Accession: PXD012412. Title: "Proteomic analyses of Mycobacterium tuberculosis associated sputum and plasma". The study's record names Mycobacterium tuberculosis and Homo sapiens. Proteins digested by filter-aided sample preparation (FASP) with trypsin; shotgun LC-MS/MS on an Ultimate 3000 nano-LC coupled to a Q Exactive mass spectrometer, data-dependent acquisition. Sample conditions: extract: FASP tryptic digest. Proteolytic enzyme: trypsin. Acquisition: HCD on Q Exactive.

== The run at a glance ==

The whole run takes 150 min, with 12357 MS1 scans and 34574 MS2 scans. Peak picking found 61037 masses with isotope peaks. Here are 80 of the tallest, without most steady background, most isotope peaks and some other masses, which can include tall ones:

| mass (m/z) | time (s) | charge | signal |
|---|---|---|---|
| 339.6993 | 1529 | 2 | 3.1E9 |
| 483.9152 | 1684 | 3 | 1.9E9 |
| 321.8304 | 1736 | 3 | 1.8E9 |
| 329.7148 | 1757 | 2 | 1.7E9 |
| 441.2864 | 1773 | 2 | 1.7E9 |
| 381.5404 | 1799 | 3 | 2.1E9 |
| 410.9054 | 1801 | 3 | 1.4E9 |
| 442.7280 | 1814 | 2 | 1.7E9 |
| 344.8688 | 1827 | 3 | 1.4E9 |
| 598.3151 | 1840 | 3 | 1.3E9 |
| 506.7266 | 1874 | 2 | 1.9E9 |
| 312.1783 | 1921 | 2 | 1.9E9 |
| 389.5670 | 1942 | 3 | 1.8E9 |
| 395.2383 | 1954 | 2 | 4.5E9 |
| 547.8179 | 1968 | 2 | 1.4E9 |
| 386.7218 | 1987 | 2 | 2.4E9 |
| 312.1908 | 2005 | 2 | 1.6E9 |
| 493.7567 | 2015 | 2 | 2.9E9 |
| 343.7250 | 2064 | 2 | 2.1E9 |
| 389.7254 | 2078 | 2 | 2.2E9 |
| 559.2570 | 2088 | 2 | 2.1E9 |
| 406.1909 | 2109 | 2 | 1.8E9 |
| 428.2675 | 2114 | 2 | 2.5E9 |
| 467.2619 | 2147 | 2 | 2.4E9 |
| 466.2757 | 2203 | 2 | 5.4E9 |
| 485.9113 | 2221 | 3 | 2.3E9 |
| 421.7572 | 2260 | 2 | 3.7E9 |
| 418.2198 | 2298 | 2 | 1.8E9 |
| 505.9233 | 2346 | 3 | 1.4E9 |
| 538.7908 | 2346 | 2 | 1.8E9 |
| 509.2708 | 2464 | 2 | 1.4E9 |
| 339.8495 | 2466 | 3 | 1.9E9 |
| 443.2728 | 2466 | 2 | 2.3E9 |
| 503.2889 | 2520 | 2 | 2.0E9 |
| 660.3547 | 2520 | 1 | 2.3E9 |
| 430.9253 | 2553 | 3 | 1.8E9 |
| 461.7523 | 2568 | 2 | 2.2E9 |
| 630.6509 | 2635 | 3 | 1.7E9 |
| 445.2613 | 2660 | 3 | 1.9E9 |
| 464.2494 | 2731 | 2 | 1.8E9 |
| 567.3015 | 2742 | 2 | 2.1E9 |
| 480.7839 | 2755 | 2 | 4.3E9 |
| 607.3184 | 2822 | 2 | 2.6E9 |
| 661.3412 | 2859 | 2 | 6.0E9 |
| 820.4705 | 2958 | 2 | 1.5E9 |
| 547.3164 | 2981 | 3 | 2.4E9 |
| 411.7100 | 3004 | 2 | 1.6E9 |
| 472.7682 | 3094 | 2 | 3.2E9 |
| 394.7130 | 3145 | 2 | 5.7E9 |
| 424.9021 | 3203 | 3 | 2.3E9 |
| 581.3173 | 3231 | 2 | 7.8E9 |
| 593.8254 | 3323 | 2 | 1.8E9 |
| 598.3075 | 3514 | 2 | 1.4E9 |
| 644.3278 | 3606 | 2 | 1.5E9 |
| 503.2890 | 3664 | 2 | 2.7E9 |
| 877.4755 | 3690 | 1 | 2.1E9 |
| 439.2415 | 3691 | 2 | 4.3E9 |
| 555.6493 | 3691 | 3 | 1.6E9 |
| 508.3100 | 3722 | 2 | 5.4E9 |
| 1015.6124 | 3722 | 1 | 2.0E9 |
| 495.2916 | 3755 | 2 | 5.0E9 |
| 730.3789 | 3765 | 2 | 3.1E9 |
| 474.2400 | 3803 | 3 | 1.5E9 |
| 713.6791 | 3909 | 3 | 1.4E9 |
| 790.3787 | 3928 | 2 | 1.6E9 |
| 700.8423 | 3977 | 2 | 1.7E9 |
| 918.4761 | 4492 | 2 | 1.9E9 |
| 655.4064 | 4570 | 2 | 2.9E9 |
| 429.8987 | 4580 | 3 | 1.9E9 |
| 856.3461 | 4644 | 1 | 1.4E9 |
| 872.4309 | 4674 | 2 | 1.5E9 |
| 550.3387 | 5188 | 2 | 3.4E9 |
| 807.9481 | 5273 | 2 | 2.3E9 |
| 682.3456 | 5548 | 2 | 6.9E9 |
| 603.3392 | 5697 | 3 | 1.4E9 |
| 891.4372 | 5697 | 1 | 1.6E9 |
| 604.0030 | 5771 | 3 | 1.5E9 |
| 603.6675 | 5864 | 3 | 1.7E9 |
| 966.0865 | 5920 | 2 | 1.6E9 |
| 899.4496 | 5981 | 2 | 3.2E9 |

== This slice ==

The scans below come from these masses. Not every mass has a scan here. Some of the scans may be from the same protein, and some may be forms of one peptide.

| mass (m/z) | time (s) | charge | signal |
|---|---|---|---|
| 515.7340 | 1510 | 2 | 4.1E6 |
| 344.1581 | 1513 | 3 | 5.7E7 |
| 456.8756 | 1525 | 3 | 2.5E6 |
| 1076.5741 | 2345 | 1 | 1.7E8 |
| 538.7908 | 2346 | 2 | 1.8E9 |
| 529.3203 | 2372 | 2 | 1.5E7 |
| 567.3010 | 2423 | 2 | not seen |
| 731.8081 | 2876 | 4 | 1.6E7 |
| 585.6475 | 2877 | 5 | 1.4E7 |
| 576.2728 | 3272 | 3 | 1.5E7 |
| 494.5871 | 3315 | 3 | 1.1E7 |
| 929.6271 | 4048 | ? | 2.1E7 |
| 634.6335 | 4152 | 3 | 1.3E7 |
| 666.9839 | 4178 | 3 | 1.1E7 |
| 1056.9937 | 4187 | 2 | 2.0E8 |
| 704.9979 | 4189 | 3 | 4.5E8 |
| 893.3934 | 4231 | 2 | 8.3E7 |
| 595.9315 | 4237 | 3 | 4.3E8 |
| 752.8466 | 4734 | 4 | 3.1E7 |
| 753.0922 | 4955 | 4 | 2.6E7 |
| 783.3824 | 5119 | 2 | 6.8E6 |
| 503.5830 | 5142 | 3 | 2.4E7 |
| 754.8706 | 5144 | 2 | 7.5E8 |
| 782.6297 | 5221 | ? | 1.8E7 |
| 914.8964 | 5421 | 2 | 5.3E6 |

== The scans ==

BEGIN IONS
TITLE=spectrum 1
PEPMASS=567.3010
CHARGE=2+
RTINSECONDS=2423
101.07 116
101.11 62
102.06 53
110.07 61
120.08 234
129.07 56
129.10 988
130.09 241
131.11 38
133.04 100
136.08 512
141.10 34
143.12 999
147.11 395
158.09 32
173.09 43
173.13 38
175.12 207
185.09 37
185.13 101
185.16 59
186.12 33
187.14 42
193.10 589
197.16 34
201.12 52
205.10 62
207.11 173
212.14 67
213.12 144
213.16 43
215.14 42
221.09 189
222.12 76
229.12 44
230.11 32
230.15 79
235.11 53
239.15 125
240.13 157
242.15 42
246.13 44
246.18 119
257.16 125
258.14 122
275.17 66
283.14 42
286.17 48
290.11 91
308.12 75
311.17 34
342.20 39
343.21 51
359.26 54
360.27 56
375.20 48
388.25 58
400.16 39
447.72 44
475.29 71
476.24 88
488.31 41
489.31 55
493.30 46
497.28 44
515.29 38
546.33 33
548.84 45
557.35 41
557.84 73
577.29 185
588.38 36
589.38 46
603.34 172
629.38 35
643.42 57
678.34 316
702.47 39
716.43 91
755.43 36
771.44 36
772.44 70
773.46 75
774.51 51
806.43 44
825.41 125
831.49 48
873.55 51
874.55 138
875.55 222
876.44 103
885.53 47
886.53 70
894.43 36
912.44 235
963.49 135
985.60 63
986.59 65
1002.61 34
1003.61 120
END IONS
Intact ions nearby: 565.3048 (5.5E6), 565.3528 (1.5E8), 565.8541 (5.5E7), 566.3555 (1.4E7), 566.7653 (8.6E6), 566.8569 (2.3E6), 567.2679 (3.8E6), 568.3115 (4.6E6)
Top candidate: (cam)-LSC(cam)LGASLQK, probability 75%
Protein: Mucin-5B (MUC5B, Q9HC84), if the peptide is right
Annotated peaks: 147.11 -> y1, 275.17 -> y2, 388.25 -> y3, 475.29 -> y4, 546.33 -> y5, 603.34 -> y6, 716.43 -> y7, 963.49 -> y9, 258.14 -> b2, 129.10 -> y1-H2O, 130.09 -> y1-NH3, 257.16 -> y2-H2O, 240.13 -> b2-H2O, 400.16 -> b3-H2O, 143.12 -> a1, 230.15 -> a2, 242.15 -> int. LGA, 101.07 -> Q immonium, 101.11 -> K immonium, 133.04 -> C(cam) immonium

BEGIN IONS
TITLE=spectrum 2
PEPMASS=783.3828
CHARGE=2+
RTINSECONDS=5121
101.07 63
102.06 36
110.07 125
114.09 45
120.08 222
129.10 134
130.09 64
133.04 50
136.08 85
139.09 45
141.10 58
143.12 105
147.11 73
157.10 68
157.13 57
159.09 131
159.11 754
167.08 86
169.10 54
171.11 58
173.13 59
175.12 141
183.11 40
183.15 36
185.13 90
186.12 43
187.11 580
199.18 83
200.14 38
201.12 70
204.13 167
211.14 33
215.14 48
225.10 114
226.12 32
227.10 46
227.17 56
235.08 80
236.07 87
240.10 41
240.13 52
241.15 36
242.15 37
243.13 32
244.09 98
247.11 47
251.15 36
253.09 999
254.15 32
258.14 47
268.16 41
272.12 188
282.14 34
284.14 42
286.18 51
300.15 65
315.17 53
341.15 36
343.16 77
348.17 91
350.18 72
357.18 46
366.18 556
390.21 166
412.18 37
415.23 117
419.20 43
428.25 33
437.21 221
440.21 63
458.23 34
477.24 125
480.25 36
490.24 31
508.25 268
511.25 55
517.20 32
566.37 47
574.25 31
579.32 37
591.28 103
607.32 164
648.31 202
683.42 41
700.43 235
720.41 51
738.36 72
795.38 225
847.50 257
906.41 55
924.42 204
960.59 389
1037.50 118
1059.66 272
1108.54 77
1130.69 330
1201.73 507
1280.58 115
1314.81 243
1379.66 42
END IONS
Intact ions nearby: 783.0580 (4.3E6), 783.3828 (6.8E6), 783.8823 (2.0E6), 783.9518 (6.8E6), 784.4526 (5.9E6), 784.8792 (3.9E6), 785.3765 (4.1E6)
Top candidate: unknown

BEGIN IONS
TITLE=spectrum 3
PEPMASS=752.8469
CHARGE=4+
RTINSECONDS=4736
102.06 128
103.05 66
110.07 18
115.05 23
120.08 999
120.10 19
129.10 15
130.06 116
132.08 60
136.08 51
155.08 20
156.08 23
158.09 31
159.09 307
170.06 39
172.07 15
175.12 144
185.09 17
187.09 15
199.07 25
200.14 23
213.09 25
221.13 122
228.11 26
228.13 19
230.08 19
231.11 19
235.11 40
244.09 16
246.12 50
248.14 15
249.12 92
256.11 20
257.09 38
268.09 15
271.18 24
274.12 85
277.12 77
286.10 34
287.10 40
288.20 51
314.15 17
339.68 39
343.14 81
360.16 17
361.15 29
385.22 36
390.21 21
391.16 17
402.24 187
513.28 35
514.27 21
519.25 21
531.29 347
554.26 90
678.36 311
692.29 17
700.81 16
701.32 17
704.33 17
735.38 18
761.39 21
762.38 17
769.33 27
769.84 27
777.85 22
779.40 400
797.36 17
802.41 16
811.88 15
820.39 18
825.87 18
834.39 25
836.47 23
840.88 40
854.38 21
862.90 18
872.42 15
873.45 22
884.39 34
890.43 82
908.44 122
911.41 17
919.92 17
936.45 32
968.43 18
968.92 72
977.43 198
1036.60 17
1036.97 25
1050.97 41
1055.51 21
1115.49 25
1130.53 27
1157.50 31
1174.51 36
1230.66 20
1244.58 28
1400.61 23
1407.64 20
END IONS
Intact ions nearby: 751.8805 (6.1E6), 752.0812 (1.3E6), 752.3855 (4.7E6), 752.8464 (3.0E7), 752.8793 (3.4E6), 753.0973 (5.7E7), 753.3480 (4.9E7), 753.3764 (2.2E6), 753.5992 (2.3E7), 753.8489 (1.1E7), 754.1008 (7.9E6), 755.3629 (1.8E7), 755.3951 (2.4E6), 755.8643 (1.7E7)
Top candidate: WSSWYNGHRPEPGLGGGDFETFENLR, probability 99%
Protein: Mucin-5B (MUC5B, Q9HC84)
Annotated peaks: 175.12 -> y1, 288.20 -> y2, 402.24 -> y3, 531.29 -> y4, 678.36 -> y5, 339.68 -> y5²⁺, 779.40 -> y6, 390.21 -> y6²⁺, 908.44 -> y7, 1055.51 -> y8, 274.12 -> b2, 361.15 -> b3, 1174.51 -> b9, 1400.61 -> b11, 700.81 -> b11²⁺, 777.85 -> b13²⁺, 834.39 -> b14²⁺, 862.90 -> b15²⁺, 919.92 -> b17²⁺, 977.43 -> b18²⁺, 1050.97 -> b19²⁺, 1115.49 -> b20²⁺, 158.09 -> y1-NH3, 271.18 -> y2-NH3, 385.22 -> y3-NH3, 513.28 -> y4-H2O, 514.27 -> y4-NH3, 761.39 -> y6-H2O, 762.38 -> y6-NH3, 890.43 -> y7-H2O, 256.11 -> b2-H2O, 343.14 -> b3-H2O, 769.33 -> b13-NH3²⁺, 825.87 -> b14-NH3²⁺, 854.38 -> b15-NH3²⁺, 911.41 -> b17-NH3²⁺, 968.43 -> b18-H2O²⁺, 968.92 -> b18-NH3²⁺, 246.12 -> a2, 115.05 -> int. GG, 155.08 -> int. PG, 172.07 -> int. NG, 200.14 -> int. NL-CO, 221.13 -> int. TF-CO, 228.13 -> int. NL, 230.08 -> int. GGD, 231.11 -> int. TF-H2O, 244.09 -> int. EN, 249.12 -> int. TF, 277.12 -> int. FE, 287.10 -> int. GGGD, 391.16 -> int. FEN, 102.06 -> E immonium, 110.07 -> H immonium, 120.08 -> F immonium, 136.08 -> Y immonium, 159.09 -> W immonium, 701.32 -> b11²⁺ iso1, 769.84 -> b13-NH3²⁺ iso1

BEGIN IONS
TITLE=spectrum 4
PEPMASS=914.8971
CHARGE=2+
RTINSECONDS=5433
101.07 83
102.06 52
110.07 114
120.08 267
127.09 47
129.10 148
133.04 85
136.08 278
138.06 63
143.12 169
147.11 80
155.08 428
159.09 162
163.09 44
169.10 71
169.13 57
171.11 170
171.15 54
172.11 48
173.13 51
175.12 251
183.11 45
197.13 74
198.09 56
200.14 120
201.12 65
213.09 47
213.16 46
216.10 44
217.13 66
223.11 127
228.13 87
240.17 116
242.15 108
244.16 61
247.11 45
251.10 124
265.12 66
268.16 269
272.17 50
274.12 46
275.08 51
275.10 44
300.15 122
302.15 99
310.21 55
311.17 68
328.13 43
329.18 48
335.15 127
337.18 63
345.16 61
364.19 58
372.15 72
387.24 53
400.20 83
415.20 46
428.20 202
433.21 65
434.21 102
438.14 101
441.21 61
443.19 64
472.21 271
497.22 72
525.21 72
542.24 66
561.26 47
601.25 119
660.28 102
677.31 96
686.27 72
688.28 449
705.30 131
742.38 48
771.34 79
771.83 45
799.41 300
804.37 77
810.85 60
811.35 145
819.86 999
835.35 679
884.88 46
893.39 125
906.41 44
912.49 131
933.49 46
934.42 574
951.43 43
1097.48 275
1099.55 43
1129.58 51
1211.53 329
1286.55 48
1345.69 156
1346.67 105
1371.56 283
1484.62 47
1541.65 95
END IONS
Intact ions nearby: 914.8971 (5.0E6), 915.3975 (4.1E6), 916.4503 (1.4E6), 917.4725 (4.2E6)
Top candidate: (carb)-FPGLC(cam)NYVFSEHC(cam)R, probability 85%
Protein: Mucin-5B (MUC5B, Q9HC84)
Annotated peaks: 175.12 -> y1, 335.15 -> y2, 472.21 -> y3, 601.25 -> y4, 688.28 -> y5, 835.35 -> y6, 934.42 -> y7, 1097.48 -> y8, 1211.53 -> y9, 1371.56 -> y10, 686.27 -> y10²⁺, 1484.62 -> y11, 1541.65 -> y12, 771.34 -> y12²⁺, 819.86 -> y13²⁺, 345.16 -> b3, 810.85 -> y13-H2O²⁺, 811.35 -> y13-NH3²⁺, 163.09 -> a1, 127.09 -> int. PG-CO, 143.12 -> int. GL-CO, 155.08 -> int. PG, 171.11 -> int. GL, 268.16 -> int. PGL, 274.12 -> int. LC(cam), 275.08 -> int. C(cam)N, 428.20 -> int. PGLC(cam), 438.14 -> int. C(cam)NY, 542.24 -> int. PGLC(cam)N, 705.30 -> int. PGLC(cam)NY, 102.06 -> E immonium, 110.07 -> H immonium, 120.08 -> F immonium, 133.04 -> C(cam) immonium, 136.08 -> Y immonium

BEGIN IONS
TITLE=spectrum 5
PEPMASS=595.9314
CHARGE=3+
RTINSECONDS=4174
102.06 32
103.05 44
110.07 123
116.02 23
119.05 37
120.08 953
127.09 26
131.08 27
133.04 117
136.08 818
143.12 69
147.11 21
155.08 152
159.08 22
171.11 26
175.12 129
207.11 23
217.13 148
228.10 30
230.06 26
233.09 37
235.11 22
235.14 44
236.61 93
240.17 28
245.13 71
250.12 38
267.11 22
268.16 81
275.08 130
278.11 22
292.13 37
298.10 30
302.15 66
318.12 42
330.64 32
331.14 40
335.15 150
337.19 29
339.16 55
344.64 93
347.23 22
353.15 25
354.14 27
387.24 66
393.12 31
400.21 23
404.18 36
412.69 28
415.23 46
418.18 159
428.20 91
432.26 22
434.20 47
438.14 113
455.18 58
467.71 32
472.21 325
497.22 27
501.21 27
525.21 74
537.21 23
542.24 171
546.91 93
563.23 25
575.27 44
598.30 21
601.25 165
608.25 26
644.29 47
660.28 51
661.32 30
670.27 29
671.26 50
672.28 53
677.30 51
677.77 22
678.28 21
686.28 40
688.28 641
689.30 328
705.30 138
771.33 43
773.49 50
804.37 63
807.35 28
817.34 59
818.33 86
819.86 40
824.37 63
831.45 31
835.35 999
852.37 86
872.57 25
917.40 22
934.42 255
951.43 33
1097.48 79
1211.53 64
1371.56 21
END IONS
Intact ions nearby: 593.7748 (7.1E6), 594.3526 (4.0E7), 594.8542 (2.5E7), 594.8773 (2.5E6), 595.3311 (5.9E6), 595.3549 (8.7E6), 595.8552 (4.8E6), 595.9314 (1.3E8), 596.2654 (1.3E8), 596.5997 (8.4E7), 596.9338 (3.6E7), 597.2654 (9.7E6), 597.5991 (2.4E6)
Relative to scan 4, this peptide measures about 43.01 Da lighter. Shared peaks include scan 4's y6, y7, y8, y9, y10, y10²⁺, y12²⁺ and y13²⁺. Moved by the same mass: scan 4's b3 to 302.15.
Top candidate: FPGLC(cam)NYVFSEHC(cam)R, probability 99%
Protein: Mucin-5B (MUC5B, Q9HC84)
Annotated peaks: 175.12 -> y1, 335.15 -> y2, 472.21 -> y3, 236.61 -> y3²⁺, 601.25 -> y4, 688.28 -> y5, 344.64 -> y5²⁺, 835.35 -> y6, 418.18 -> y6²⁺, 934.42 -> y7, 467.71 -> y7²⁺, 1097.48 -> y8, 1211.53 -> y9, 1371.56 -> y10, 686.28 -> y10²⁺, 771.33 -> y12²⁺, 819.86 -> y13²⁺, 546.91 -> y13³⁺, 245.13 -> b2, 302.15 -> b3, 415.23 -> b4, 575.27 -> b5, 852.37 -> b7, 951.43 -> b8, 318.12 -> y2-NH3, 455.18 -> y3-NH3, 228.10 -> y3-NH3²⁺, 292.13 -> y4-H2O²⁺, 670.27 -> y5-H2O, 671.26 -> y5-NH3, 817.34 -> y6-H2O, 818.33 -> y6-NH3, 677.77 -> y10-NH3²⁺, 672.28 -> b6-NH3, 217.13 -> a2, 387.24 -> a4, 824.37 -> a7, 127.09 -> int. PG-CO, 143.12 -> int. GL-CO, 155.08 -> int. PG, 171.11 -> int. GL, 207.11 -> int. FS-CO, 235.11 -> int. FS, 250.12 -> int. NY-CO, 267.11 -> int. EH, 268.16 -> int. PGL, 275.08 -> int. C(cam)N, 278.11 -> int. NY, 298.10 -> int. HC(cam), 331.14 -> int. GLC(cam), 354.14 -> int. SEH, 428.20 -> int. PGLC(cam), 438.14 -> int. C(cam)NY, 501.21 -> int. FSEH, 537.21 -> int. C(cam)NYV, 542.24 -> int. PGLC(cam)N, 705.30 -> int. PGLC(cam)NY, 102.06 -> E immonium, 110.07 -> H immonium, 120.08 -> F immonium, 133.04 -> C(cam) immonium, 136.08 -> Y immonium

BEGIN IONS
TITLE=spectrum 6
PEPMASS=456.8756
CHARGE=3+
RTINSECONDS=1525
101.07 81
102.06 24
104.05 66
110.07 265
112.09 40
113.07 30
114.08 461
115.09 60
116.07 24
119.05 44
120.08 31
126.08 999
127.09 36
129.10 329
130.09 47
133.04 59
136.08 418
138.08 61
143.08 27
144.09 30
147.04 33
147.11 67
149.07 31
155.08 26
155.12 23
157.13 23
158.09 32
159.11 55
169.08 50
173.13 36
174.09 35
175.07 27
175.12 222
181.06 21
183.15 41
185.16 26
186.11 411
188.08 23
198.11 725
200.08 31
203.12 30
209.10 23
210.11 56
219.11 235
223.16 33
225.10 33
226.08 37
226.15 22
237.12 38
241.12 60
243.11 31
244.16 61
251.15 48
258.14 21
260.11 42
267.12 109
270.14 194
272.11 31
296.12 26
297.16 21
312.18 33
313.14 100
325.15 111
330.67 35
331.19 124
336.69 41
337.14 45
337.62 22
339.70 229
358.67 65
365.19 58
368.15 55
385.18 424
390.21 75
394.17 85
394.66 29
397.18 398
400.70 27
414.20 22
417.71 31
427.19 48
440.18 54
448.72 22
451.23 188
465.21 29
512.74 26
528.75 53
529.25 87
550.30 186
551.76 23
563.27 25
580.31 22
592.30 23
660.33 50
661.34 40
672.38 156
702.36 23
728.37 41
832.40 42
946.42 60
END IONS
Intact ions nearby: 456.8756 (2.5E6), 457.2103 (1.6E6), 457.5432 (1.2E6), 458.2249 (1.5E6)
Top candidate: YMQNC(cam)PK(cam)SQR, probability 40%
Protein: Mucin-5B (MUC5B, Q9HC84), if the peptide is right
Annotated peaks: 175.12 -> y1, 390.21 -> y3, 672.38 -> y5, 336.69 -> y5²⁺, 832.40 -> y6, 158.09 -> y1-NH3, 528.75 -> y8-H2O²⁺, 529.25 -> y8-NH3²⁺, 267.12 -> a2, 101.07 -> Q immonium, 104.05 -> M immonium, 112.09 -> R-NH3 immonium, 133.04 -> C(cam) immonium, 136.08 -> Y immonium

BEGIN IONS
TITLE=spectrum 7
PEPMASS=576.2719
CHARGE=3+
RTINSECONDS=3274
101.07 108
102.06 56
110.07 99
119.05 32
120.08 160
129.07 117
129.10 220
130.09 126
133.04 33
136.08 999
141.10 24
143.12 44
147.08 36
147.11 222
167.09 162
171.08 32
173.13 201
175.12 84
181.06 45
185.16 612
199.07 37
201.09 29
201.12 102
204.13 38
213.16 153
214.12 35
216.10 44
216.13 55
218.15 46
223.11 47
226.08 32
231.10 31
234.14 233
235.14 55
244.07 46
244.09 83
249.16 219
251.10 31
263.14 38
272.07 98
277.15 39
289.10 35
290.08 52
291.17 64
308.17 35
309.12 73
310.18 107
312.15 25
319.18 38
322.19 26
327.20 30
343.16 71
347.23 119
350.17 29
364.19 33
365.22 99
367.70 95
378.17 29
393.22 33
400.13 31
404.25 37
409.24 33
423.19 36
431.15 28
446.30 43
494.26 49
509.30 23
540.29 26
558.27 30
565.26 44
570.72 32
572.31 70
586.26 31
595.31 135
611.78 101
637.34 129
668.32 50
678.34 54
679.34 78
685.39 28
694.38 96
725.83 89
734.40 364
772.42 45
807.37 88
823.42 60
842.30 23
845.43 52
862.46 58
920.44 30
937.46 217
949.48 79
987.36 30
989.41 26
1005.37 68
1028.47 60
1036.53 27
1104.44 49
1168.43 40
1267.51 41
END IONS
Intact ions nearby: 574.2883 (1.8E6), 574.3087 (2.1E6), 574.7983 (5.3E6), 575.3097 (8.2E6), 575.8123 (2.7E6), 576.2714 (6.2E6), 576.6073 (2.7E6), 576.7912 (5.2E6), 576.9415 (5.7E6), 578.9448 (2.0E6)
Top candidate: LYDLH(cam)GDC(cam)SYVLSK, probability 70%
Protein: Mucin-5B (MUC5B, Q9HC84), if the peptide is right
Annotated peaks: 147.11 -> y1, 234.14 -> y2, 347.23 -> y3, 446.30 -> y4, 1028.47 -> y9, 611.78 -> y10²⁺, 668.32 -> y11²⁺, 725.83 -> y12²⁺, 807.37 -> y13²⁺, 277.15 -> b2, 350.17 -> b5²⁺, 129.10 -> y1-H2O, 130.09 -> y1-NH3, 216.13 -> y2-H2O, 249.16 -> a2, 364.19 -> a3, 586.26 -> int. YDLH(cam), 110.07 -> H immonium, 133.04 -> C(cam) immonium, 136.08 -> Y immonium

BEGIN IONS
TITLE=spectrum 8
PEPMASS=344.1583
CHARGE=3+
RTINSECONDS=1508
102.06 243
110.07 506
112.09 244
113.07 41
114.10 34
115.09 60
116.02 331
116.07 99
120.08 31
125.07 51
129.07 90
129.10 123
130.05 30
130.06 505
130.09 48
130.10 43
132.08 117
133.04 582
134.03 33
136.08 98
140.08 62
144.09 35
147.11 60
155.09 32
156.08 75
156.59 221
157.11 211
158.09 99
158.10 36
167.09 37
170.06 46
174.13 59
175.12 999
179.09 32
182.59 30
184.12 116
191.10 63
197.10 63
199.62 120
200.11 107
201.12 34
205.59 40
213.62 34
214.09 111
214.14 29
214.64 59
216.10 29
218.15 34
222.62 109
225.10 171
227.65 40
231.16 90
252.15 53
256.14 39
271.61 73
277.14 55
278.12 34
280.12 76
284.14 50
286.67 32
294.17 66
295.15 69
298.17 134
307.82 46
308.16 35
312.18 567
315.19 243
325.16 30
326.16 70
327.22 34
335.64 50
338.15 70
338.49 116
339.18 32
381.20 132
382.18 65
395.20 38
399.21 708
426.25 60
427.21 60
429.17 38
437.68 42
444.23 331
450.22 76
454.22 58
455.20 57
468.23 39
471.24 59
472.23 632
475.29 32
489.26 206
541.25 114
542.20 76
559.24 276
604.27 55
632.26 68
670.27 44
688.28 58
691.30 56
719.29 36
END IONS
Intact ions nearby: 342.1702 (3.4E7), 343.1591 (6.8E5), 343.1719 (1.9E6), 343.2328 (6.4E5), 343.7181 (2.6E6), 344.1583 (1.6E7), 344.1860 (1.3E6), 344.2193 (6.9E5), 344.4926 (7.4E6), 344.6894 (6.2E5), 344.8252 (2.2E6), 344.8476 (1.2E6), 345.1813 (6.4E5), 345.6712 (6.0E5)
Top candidate: RWEC(cam)SHR, probability 99%
Protein: Mucin-5B (MUC5B, Q9HC84)
Annotated peaks: 175.12 -> y1, 312.18 -> y2, 156.59 -> y2²⁺, 399.21 -> y3, 200.11 -> y3²⁺, 559.24 -> y4, 280.12 -> y4²⁺, 688.28 -> y5, 437.68 -> y6²⁺, 472.23 -> b3, 632.26 -> b4, 719.29 -> b5, 157.11 -> y1-H2O, 158.09 -> y1-NH3, 294.17 -> y2-H2O, 295.15 -> y2-NH3, 381.20 -> y3-H2O, 382.18 -> y3-NH3, 191.10 -> y3-H2O²⁺, 271.61 -> y4-NH3²⁺, 670.27 -> y5-H2O, 335.64 -> y5-H2O²⁺, 429.17 -> y6-NH3²⁺, 326.16 -> b2-NH3, 454.22 -> b3-H2O, 455.20 -> b3-NH3, 315.19 -> a2, 444.23 -> a3, 604.27 -> a4, 691.30 -> a5, 338.15 -> precursor-H2O³⁺, 197.10 -> int. SH-CO, 225.10 -> int. SH, 102.06 -> E immonium, 110.07 -> H immonium, 112.09 -> R-NH3 immonium, 133.04 -> C(cam) immonium

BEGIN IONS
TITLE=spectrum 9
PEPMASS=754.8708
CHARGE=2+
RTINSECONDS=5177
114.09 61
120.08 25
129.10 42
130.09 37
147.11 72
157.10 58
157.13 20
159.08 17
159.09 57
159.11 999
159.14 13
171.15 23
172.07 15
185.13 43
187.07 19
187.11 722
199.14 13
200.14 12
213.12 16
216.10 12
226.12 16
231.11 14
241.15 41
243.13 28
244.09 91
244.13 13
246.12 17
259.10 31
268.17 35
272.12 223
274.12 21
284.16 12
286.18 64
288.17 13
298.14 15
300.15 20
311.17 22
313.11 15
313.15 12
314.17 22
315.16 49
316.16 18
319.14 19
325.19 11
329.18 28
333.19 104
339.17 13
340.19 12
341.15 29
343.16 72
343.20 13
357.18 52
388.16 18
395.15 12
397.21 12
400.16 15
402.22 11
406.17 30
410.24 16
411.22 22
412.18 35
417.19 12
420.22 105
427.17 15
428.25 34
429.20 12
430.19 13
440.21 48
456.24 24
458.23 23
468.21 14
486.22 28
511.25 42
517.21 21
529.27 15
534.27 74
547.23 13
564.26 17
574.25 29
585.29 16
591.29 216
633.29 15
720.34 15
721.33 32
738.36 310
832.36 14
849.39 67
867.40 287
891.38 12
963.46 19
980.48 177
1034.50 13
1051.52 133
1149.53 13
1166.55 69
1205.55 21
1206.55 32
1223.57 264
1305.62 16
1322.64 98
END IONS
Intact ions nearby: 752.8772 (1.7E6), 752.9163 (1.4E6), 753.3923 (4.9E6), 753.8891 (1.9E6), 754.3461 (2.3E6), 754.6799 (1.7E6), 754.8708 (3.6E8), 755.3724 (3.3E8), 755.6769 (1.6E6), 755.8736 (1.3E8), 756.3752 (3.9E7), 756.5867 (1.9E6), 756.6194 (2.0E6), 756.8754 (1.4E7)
Top candidate: SVVGDALEFGNSWK, probability 99%
Protein: Mucin-5B (MUC5B, Q9HC84)
Annotated peaks: 147.11 -> y1, 333.19 -> y2, 420.22 -> y3, 534.27 -> y4, 591.29 -> y5, 738.36 -> y6, 867.40 -> y7, 980.48 -> y8, 1051.52 -> y9, 1166.55 -> y10, 1223.57 -> y11, 1322.64 -> y12, 187.11 -> b2, 286.18 -> b3, 343.20 -> b4, 458.23 -> b5, 129.10 -> y1-H2O, 130.09 -> y1-NH3, 316.16 -> y2-NH3, 402.22 -> y3-H2O, 720.34 -> y6-H2O, 721.33 -> y6-NH3, 849.39 -> y7-H2O, 963.46 -> y8-NH3, 1034.50 -> y9-NH3, 1149.53 -> y10-NH3, 1205.55 -> y11-H2O, 1206.55 -> y11-NH3, 268.17 -> b3-H2O, 325.19 -> b4-H2O, 440.21 -> b5-H2O, 511.25 -> b6-H2O, 159.11 -> a2, 157.10 -> int. VG, 157.13 -> int. AL-CO, 171.15 -> int. VV-CO, 172.07 -> int. GN, 185.13 -> int. AL, 199.14 -> int. VV, 243.13 -> int. LE, 244.09 -> int. GDA, 246.12 -> int. SW-CO, 259.10 -> int. GNS, 272.12 -> int. VGD, 274.12 -> int. SW, 300.15 -> int. DAL, 314.17 -> int. ALE, 319.14 -> int. FGN, 343.16 -> int. VGDA, 357.18 -> int. GDAL, 388.16 -> int. NSW, 406.17 -> int. FGNS, 429.20 -> int. DALE, 120.08 -> F immonium, 159.09 -> W immonium

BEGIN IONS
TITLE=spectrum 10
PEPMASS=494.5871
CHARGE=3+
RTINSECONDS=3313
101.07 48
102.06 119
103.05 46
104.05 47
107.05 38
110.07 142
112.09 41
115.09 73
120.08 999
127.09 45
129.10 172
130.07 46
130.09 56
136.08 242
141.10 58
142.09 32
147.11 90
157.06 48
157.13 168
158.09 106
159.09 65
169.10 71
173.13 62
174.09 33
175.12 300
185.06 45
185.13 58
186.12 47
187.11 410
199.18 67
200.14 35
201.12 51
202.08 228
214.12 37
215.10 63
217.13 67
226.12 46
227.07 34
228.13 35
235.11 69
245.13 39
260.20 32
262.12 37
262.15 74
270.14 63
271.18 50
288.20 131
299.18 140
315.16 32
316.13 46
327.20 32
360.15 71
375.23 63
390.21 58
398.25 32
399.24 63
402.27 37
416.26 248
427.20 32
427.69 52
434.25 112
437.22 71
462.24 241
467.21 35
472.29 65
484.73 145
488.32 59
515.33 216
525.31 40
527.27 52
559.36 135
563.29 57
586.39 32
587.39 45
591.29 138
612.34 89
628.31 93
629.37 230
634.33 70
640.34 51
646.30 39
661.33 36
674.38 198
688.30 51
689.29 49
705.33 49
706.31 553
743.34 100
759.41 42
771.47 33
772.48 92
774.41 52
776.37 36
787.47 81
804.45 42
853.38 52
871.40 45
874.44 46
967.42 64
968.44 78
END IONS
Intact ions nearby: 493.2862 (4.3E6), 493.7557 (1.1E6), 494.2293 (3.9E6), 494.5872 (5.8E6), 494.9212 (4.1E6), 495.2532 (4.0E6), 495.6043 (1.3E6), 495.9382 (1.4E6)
Top candidate: RAAYEDFNVQLR, probability 99%
Protein: Mucin-5B (MUC5B, Q9HC84)
Annotated peaks: 175.12 -> y1, 288.20 -> y2, 416.26 -> y3, 515.33 -> y4, 629.37 -> y5, 299.18 -> b3, 462.24 -> b4, 591.29 -> b5, 706.31 -> b6, 853.38 -> b7, 427.20 -> b7²⁺, 967.42 -> b8, 158.09 -> y1-NH3, 398.25 -> y3-H2O, 399.24 -> y3-NH3, 612.34 -> y5-NH3, 759.41 -> y6-NH3, 874.44 -> y7-NH3, 688.30 -> b6-H2O, 689.29 -> b6-NH3, 434.25 -> a4, 563.29 -> a5, 186.12 -> int. NV-CO, 200.14 -> int. VQ-CO, 214.12 -> int. NV, 228.13 -> int. VQ, 235.11 -> int. AY, 262.12 -> int. FN, 101.07 -> Q immonium, 102.06 -> E immonium, 112.09 -> R-NH3 immonium, 120.08 -> F immonium, 136.08 -> Y immonium

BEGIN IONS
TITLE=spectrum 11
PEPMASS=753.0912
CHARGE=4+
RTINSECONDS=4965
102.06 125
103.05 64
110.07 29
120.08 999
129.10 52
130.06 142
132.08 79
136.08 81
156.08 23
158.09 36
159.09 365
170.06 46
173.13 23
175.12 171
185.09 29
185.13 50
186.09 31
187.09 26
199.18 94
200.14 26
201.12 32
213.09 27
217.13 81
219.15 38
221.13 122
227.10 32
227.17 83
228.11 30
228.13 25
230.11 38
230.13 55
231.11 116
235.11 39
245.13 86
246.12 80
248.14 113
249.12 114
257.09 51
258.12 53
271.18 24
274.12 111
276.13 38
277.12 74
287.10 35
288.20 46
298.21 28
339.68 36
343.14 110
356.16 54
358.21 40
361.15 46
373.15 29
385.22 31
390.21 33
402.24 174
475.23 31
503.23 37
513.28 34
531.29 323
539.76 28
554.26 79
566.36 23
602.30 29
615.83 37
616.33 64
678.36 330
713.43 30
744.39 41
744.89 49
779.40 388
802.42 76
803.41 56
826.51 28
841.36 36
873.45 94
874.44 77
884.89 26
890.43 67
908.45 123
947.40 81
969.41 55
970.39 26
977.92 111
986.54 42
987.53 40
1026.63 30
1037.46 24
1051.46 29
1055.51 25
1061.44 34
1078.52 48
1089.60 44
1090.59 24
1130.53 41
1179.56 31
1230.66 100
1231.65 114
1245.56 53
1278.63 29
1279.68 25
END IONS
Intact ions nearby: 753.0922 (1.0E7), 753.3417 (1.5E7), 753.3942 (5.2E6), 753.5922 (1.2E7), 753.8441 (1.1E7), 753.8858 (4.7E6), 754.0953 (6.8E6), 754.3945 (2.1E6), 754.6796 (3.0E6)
Against scan 3, the neutral mass is about 0.98 Da heavier. Shared peaks include that scan's y3, y4, y5, y5²⁺, y6, y6²⁺, y7 and y8. Moved by the same mass, divided by the ion's charge: that scan's b18²⁺ to 977.92, b19²⁺ to 1051.46.
Top candidate: WSSWYN(deam)GHRPEPGLGGGDFETFENLR, probability 70%
Protein: Mucin-5B (MUC5B, Q9HC84), if the peptide is right
Annotated peaks: 175.12 -> y1, 288.20 -> y2, 402.24 -> y3, 531.29 -> y4, 678.36 -> y5, 339.68 -> y5²⁺, 779.40 -> y6, 390.21 -> y6²⁺, 908.45 -> y7, 1055.51 -> y8, 274.12 -> b2, 361.15 -> b3, 977.92 -> b18²⁺, 1051.46 -> b19²⁺, 158.09 -> y1-NH3, 271.18 -> y2-NH3, 385.22 -> y3-NH3, 513.28 -> y4-H2O, 890.43 -> y7-H2O, 343.14 -> b3-H2O, 969.41 -> b18-NH3²⁺, 246.12 -> a2, 200.14 -> int. NL-CO, 221.13 -> int. TF-CO, 227.10 -> int. PE, 228.13 -> int. NL, 231.11 -> int. TF-H2O, 249.12 -> int. TF, 277.12 -> int. FE, 287.10 -> int. GGGD, 102.06 -> E immonium, 110.07 -> H immonium, 120.08 -> F immonium, 136.08 -> Y immonium, 159.09 -> W immonium

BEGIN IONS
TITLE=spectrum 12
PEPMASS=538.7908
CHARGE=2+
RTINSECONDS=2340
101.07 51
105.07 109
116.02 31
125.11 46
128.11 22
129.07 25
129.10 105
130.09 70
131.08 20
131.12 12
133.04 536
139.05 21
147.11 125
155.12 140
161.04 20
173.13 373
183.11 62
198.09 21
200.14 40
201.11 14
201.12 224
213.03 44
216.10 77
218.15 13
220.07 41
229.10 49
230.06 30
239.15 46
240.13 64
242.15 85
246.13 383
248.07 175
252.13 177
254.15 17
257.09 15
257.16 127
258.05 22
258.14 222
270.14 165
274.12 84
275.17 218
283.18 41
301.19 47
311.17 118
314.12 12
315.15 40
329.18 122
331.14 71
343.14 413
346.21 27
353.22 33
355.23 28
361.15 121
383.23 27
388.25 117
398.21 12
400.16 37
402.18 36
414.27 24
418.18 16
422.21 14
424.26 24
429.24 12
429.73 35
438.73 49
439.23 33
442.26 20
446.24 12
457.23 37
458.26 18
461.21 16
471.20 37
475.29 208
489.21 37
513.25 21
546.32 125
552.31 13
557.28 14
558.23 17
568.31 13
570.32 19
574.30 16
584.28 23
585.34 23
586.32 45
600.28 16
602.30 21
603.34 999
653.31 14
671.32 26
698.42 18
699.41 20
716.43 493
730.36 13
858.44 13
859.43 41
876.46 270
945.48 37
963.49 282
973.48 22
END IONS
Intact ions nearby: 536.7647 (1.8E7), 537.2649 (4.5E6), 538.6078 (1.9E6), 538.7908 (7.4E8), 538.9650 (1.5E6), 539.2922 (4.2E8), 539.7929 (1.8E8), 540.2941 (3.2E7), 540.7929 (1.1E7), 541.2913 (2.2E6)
Top candidate: LSC(cam)LGASLQK, probability 99%
Protein: Mucin-5B (MUC5B, Q9HC84)
Annotated peaks: 147.11 -> y1, 275.17 -> y2, 388.25 -> y3, 475.29 -> y4, 546.32 -> y5, 603.34 -> y6, 716.43 -> y7, 876.46 -> y8, 438.73 -> y8²⁺, 963.49 -> y9, 201.12 -> b2, 361.15 -> b3, 602.30 -> b6, 129.10 -> y1-H2O, 130.09 -> y1-NH3, 257.16 -> y2-H2O, 258.14 -> y2-NH3, 458.26 -> y4-NH3, 586.32 -> y6-NH3, 698.42 -> y7-H2O, 699.41 -> y7-NH3, 858.44 -> y8-H2O, 859.43 -> y8-NH3, 429.73 -> y8-H2O²⁺, 945.48 -> y9-H2O, 183.11 -> b2-H2O, 343.14 -> b3-H2O, 513.25 -> b5-H2O, 584.28 -> b6-H2O, 671.32 -> b7-H2O, 173.13 -> a2, 574.30 -> a6, 129.07 -> int. GA, 198.09 -> int. GAS-H2O, 216.10 -> int. GAS, 220.07 -> int. SC(cam)-CO, 230.06 -> int. SC(cam)-H2O, 242.15 -> int. LQ, 246.13 -> int. C(cam)L-CO, 248.07 -> int. SC(cam), 274.12 -> int. C(cam)L, 311.17 -> int. SLQ-H2O, 329.18 -> int. SLQ, 331.14 -> int. C(cam)LG, 402.18 -> int. C(cam)LGA, 418.18 -> int. SC(cam)LG, 101.07 -> Q immonium, 133.04 -> C(cam) immonium

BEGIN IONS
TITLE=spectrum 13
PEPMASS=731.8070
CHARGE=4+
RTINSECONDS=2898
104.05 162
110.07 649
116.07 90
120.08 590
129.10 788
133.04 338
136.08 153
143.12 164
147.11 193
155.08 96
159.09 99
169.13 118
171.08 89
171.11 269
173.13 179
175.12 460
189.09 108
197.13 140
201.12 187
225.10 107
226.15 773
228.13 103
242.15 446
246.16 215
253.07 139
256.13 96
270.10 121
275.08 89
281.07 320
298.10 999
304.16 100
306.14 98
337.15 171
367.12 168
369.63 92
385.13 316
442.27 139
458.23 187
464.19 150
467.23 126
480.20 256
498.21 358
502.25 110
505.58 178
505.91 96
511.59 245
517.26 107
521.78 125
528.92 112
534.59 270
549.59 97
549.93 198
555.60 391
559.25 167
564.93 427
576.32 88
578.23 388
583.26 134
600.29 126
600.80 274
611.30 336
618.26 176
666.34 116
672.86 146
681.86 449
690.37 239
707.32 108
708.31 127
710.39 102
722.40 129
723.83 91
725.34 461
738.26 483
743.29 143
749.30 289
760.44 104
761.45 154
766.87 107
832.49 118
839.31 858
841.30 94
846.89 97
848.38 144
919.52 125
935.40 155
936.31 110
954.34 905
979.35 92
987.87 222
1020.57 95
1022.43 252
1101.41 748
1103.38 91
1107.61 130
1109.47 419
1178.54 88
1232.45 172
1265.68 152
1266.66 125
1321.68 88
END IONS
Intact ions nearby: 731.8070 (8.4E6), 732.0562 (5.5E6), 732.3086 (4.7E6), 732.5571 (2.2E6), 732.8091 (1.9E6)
Top candidate: C(cam)HSIINPKPFHSNC(cam)MFDTC(cam)NC(cam)ER, probability 99%
Protein: Mucin-5B (MUC5B, Q9HC84)
Annotated peaks: 175.12 -> y1, 304.16 -> y2, 464.19 -> y3, 578.23 -> y4, 738.26 -> y5, 369.63 -> y5²⁺, 839.31 -> y6, 954.34 -> y7, 1101.41 -> y8, 1232.45 -> y9, 987.87 -> y15²⁺, 298.10 -> b2, 385.13 -> b3, 498.21 -> b4, 611.30 -> b5, 725.34 -> b6, 666.34 -> b11²⁺, 766.87 -> b13²⁺, 511.59 -> b13³⁺, 846.89 -> b14²⁺, 564.93 -> b14³⁺, 979.35 -> y15-NH3²⁺, 367.12 -> b3-H2O, 480.20 -> b4-H2O, 707.32 -> b6-H2O, 708.31 -> b6-NH3, 467.23 -> b8-NH3²⁺, 133.04 -> a1, 270.10 -> a2, 173.13 -> int. SI-CO, 201.12 -> int. SI, 225.10 -> int. HS, 226.15 -> int. PK, 228.13 -> int. IN, 275.08 -> int. NC(cam), 583.26 -> int. PFHSN, 743.29 -> int. PFHSNC(cam), 104.05 -> M immonium, 110.07 -> H immonium, 120.08 -> F immonium

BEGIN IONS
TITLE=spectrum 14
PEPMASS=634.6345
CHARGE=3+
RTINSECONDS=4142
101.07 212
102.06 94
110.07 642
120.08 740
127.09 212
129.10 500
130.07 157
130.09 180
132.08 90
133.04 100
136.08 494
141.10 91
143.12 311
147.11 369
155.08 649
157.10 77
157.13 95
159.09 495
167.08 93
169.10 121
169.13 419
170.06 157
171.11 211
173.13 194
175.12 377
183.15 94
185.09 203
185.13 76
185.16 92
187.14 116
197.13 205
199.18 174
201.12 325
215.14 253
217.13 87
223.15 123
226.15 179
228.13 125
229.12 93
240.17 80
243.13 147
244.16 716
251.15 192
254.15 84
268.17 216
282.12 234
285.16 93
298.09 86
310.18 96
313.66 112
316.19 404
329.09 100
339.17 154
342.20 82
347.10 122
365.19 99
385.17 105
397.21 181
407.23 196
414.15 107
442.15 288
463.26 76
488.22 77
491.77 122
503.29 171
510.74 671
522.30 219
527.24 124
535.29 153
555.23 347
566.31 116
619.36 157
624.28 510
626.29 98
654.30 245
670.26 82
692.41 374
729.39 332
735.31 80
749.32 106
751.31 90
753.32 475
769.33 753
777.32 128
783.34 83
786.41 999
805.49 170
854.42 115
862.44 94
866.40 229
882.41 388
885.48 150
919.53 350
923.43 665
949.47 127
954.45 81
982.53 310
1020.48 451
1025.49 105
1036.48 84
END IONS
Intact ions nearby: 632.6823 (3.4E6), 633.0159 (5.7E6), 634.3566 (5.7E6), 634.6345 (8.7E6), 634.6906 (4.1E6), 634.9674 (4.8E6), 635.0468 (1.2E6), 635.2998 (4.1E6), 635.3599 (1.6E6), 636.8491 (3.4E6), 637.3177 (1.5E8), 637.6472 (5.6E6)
Top candidate: SGHC(cam)LVDLPGLEGC(cam)YPK, probability 99%
Protein: Mucin-5B (MUC5B, Q9HC84)
Annotated peaks: 147.11 -> y1, 244.16 -> y2, 407.23 -> y3, 624.28 -> y5, 753.32 -> y6, 866.40 -> y7, 923.43 -> y8, 1020.48 -> y9, 510.74 -> y9²⁺, 282.12 -> b3, 442.15 -> b4, 555.23 -> b5, 654.30 -> b6, 769.33 -> b7, 385.17 -> b7²⁺, 882.41 -> b8, 1036.48 -> b10, 129.10 -> y1-H2O, 130.09 -> y1-NH3, 226.15 -> y2-H2O, 735.31 -> y6-H2O, 751.31 -> b7-H2O, 414.15 -> a4, 527.24 -> a5, 854.42 -> a8, 268.17 -> int. LPG, 329.09 -> int. EGC(cam)-H2O, 347.10 -> int. EGC(cam), 397.21 -> int. PGLE, 488.22 -> int. C(cam)LVD, 102.06 -> E immonium, 110.07 -> H immonium, 133.04 -> C(cam) immonium, 136.08 -> Y immonium

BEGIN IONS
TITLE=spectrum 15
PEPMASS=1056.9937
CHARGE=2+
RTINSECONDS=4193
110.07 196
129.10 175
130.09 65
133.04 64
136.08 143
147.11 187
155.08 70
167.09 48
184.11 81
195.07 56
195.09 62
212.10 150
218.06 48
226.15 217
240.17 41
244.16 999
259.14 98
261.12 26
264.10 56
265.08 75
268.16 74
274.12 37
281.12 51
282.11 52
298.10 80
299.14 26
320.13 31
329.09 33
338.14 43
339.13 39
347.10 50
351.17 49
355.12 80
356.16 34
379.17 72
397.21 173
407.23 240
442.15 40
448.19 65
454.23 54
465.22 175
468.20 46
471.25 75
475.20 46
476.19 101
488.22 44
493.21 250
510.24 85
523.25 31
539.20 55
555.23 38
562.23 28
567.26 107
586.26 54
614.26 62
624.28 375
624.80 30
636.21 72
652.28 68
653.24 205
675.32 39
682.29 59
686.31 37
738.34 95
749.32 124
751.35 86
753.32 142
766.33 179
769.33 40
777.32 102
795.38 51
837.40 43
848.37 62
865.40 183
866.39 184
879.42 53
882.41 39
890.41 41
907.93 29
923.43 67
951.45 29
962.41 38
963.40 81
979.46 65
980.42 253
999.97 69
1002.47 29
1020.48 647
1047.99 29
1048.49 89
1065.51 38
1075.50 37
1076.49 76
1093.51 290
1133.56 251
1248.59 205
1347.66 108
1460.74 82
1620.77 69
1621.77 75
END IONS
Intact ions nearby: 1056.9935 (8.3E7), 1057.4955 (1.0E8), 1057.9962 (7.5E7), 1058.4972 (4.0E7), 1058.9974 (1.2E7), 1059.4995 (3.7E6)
Against scan 14, this peptide measures about 211.09 Da heavier. Shared peaks include scan 14's y1, y2, y3, y5, y6, y8 and y9. Shifted by that mass: scan 14's b3 to 493.21 (b5 here), b4 to 653.24 (b6 here), b5 to 766.33 (b7 here), b6 to 865.40 (b8 here), b7 to 980.42 (b9 here).
Top candidate: NPSGHC(cam)LVDLPGLEGC(cam)YPK, probability 99%
Protein: Mucin-5B (MUC5B, Q9HC84)
Annotated peaks: 147.11 -> y1, 244.16 -> y2, 407.23 -> y3, 567.26 -> y4, 624.28 -> y5, 753.32 -> y6, 923.43 -> y8, 1020.48 -> y9, 1133.56 -> y10, 1248.59 -> y11, 624.80 -> y11²⁺, 1347.66 -> y12, 1460.74 -> y13, 1620.77 -> y14, 879.42 -> y15²⁺, 907.93 -> y16²⁺, 951.45 -> y17²⁺, 999.97 -> y18²⁺, 212.10 -> b2, 299.14 -> b3, 356.16 -> b4, 493.21 -> b5, 653.24 -> b6, 766.33 -> b7, 865.40 -> b8, 980.42 -> b9, 1093.51 -> b10, 129.10 -> y1-H2O, 130.09 -> y1-NH3, 226.15 -> y2-H2O, 1002.47 -> y9-H2O, 195.07 -> b2-NH3, 281.12 -> b3-H2O, 338.14 -> b4-H2O, 339.13 -> b4-NH3, 475.20 -> b5-H2O, 476.19 -> b5-NH3, 636.21 -> b6-NH3, 848.37 -> b8-NH3, 962.41 -> b9-H2O, 963.40 -> b9-NH3, 1075.50 -> b10-H2O, 1076.49 -> b10-NH3, 184.11 -> a2, 465.22 -> a5, 738.34 -> a7, 837.40 -> a8, 1065.51 -> a10, 1047.99 -> precursor-H2O²⁺, 1048.49 -> precursor-NH3²⁺, 155.08 -> int. PG, 167.09 -> int. GH-CO, 195.09 -> int. GH, 218.06 -> int. GC(cam), 261.12 -> int. YP, 268.16 -> int. LPG, 274.12 -> int. C(cam)L, 298.10 -> int. HC(cam), 329.09 -> int. EGC(cam)-H2O, 347.10 -> int. EGC(cam), 355.12 -> int. GHC(cam), 379.17 -> int. PSGH, 397.21 -> int. PGLE, 442.15 -> int. SGHC(cam), 454.23 -> int. PGLEG, 468.20 -> int. GHC(cam)L, 488.22 -> int. C(cam)LVD, 539.20 -> int. PSGHC(cam), 614.26 -> int. PGLEGC(cam), 652.28 -> int. PSGHC(cam)L, 110.07 -> H immonium, 133.04 -> C(cam) immonium, 136.08 -> Y immonium, 866.39 -> b8 iso1, 1621.77 -> y14 iso1

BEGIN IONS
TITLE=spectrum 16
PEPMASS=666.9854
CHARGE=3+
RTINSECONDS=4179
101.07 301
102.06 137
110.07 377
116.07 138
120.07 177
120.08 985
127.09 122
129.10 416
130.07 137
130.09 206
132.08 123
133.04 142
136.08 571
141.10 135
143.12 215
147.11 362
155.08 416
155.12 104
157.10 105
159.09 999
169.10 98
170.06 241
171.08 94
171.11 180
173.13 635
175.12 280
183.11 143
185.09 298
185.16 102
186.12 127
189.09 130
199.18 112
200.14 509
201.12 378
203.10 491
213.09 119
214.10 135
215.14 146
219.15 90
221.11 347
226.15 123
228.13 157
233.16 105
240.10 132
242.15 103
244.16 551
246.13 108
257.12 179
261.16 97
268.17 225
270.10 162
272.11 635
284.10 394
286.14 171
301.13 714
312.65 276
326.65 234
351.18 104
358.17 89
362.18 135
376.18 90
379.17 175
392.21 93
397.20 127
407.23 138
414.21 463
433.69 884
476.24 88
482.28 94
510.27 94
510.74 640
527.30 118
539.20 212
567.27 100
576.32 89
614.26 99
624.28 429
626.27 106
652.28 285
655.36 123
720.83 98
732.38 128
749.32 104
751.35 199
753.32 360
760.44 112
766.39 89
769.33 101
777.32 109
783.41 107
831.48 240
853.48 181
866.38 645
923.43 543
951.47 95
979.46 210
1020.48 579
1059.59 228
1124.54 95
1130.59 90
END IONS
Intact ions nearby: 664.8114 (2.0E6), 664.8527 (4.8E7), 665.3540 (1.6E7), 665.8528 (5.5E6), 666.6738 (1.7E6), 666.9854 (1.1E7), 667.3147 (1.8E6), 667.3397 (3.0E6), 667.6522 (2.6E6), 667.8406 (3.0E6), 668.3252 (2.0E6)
Against scan 14, the neutral mass is about 97.05 Da heavier. Shared peaks include scan 14's y1, y2, y3, y5, y6, y8, y9 and y9²⁺. Moved by the same mass: that scan's b3 to 379.17 (b4 here), b4 to 539.20 (b5 here), b5 to 652.28 (b6 here), b6 to 751.35 (b7 here), b7 to 866.38 (b8 here).
Top candidate: PSGHC(cam)LVDLPGLEGC(cam)YPK, probability 99%
Protein: Mucin-5B (MUC5B, Q9HC84)
Annotated peaks: 147.11 -> y1, 244.16 -> y2, 407.23 -> y3, 624.28 -> y5, 753.32 -> y6, 923.43 -> y8, 1020.48 -> y9, 510.74 -> y9²⁺, 185.09 -> b2, 379.17 -> b4, 539.20 -> b5, 270.10 -> b5²⁺, 652.28 -> b6, 326.65 -> b6²⁺, 751.35 -> b7, 376.18 -> b7²⁺, 866.38 -> b8, 433.69 -> b8²⁺, 979.46 -> b9, 129.10 -> y1-H2O, 130.09 -> y1-NH3, 226.15 -> y2-H2O, 157.10 -> a2, 351.18 -> a4, 951.47 -> a9, 268.17 -> int. LPG, 614.26 -> int. PGLEGC(cam), 102.06 -> E immonium, 110.07 -> H immonium, 133.04 -> C(cam) immonium, 136.08 -> Y immonium

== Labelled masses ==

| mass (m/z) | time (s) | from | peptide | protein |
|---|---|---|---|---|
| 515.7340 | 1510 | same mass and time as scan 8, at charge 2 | RWEC(cam)SHR | MUC5B |
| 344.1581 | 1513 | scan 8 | RWEC(cam)SHR | MUC5B |
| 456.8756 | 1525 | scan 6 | YMQNC(cam)PK(cam)SQR (only a guess) | MUC5B, if the peptide is right |
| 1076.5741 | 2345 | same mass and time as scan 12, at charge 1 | LSC(cam)LGASLQK | MUC5B |
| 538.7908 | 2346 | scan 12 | LSC(cam)LGASLQK | MUC5B |
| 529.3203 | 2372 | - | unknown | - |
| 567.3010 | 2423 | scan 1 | (cam)-LSC(cam)LGASLQK (uncertain) | MUC5B, if the peptide is right |
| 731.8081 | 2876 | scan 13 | C(cam)HSIINPKPFHSNC(cam)MFDTC(cam)NC(cam)ER | MUC5B |
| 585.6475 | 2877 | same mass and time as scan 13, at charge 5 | C(cam)HSIINPKPFHSNC(cam)MFDTC(cam)NC(cam)ER | MUC5B |
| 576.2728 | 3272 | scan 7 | LYDLH(cam)GDC(cam)SYVLSK (uncertain) | MUC5B, if the peptide is right |
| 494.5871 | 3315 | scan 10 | RAAYEDFNVQLR | MUC5B |
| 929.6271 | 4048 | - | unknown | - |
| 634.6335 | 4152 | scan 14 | SGHC(cam)LVDLPGLEGC(cam)YPK | MUC5B |
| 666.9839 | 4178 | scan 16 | PSGHC(cam)LVDLPGLEGC(cam)YPK | MUC5B |
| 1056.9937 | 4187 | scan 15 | NPSGHC(cam)LVDLPGLEGC(cam)YPK | MUC5B |
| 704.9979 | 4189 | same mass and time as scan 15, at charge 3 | NPSGHC(cam)LVDLPGLEGC(cam)YPK | MUC5B |
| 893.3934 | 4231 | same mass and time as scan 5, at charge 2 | FPGLC(cam)NYVFSEHC(cam)R | MUC5B |
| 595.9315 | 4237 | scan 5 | FPGLC(cam)NYVFSEHC(cam)R | MUC5B |
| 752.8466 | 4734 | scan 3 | WSSWYNGHRPEPGLGGGDFETFENLR | MUC5B |
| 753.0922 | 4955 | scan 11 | WSSWYN(deam)GHRPEPGLGGGDFETFENLR (uncertain) | MUC5B, if the peptide is right |
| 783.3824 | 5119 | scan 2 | unknown | - |
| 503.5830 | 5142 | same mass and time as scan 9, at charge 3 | SVVGDALEFGNSWK | MUC5B |
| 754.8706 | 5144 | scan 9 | SVVGDALEFGNSWK | MUC5B |
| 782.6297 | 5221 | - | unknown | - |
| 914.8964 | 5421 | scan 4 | (carb)-FPGLC(cam)NYVFSEHC(cam)R | MUC5B |

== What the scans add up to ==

- Scans 3, 4, 5, 8, 9, 10, 12, 13, 14, 15 and 16: 10 peptides of Mucin-5B (MUC5B, Q9HC84). These scans cover residues 95-119, 635-657, 781-790, 883-889, 1043-1056, 1181-1199 and 1340-1365 of its 5762 residues. Scans 1, 6, 7 and 11 may belong here too.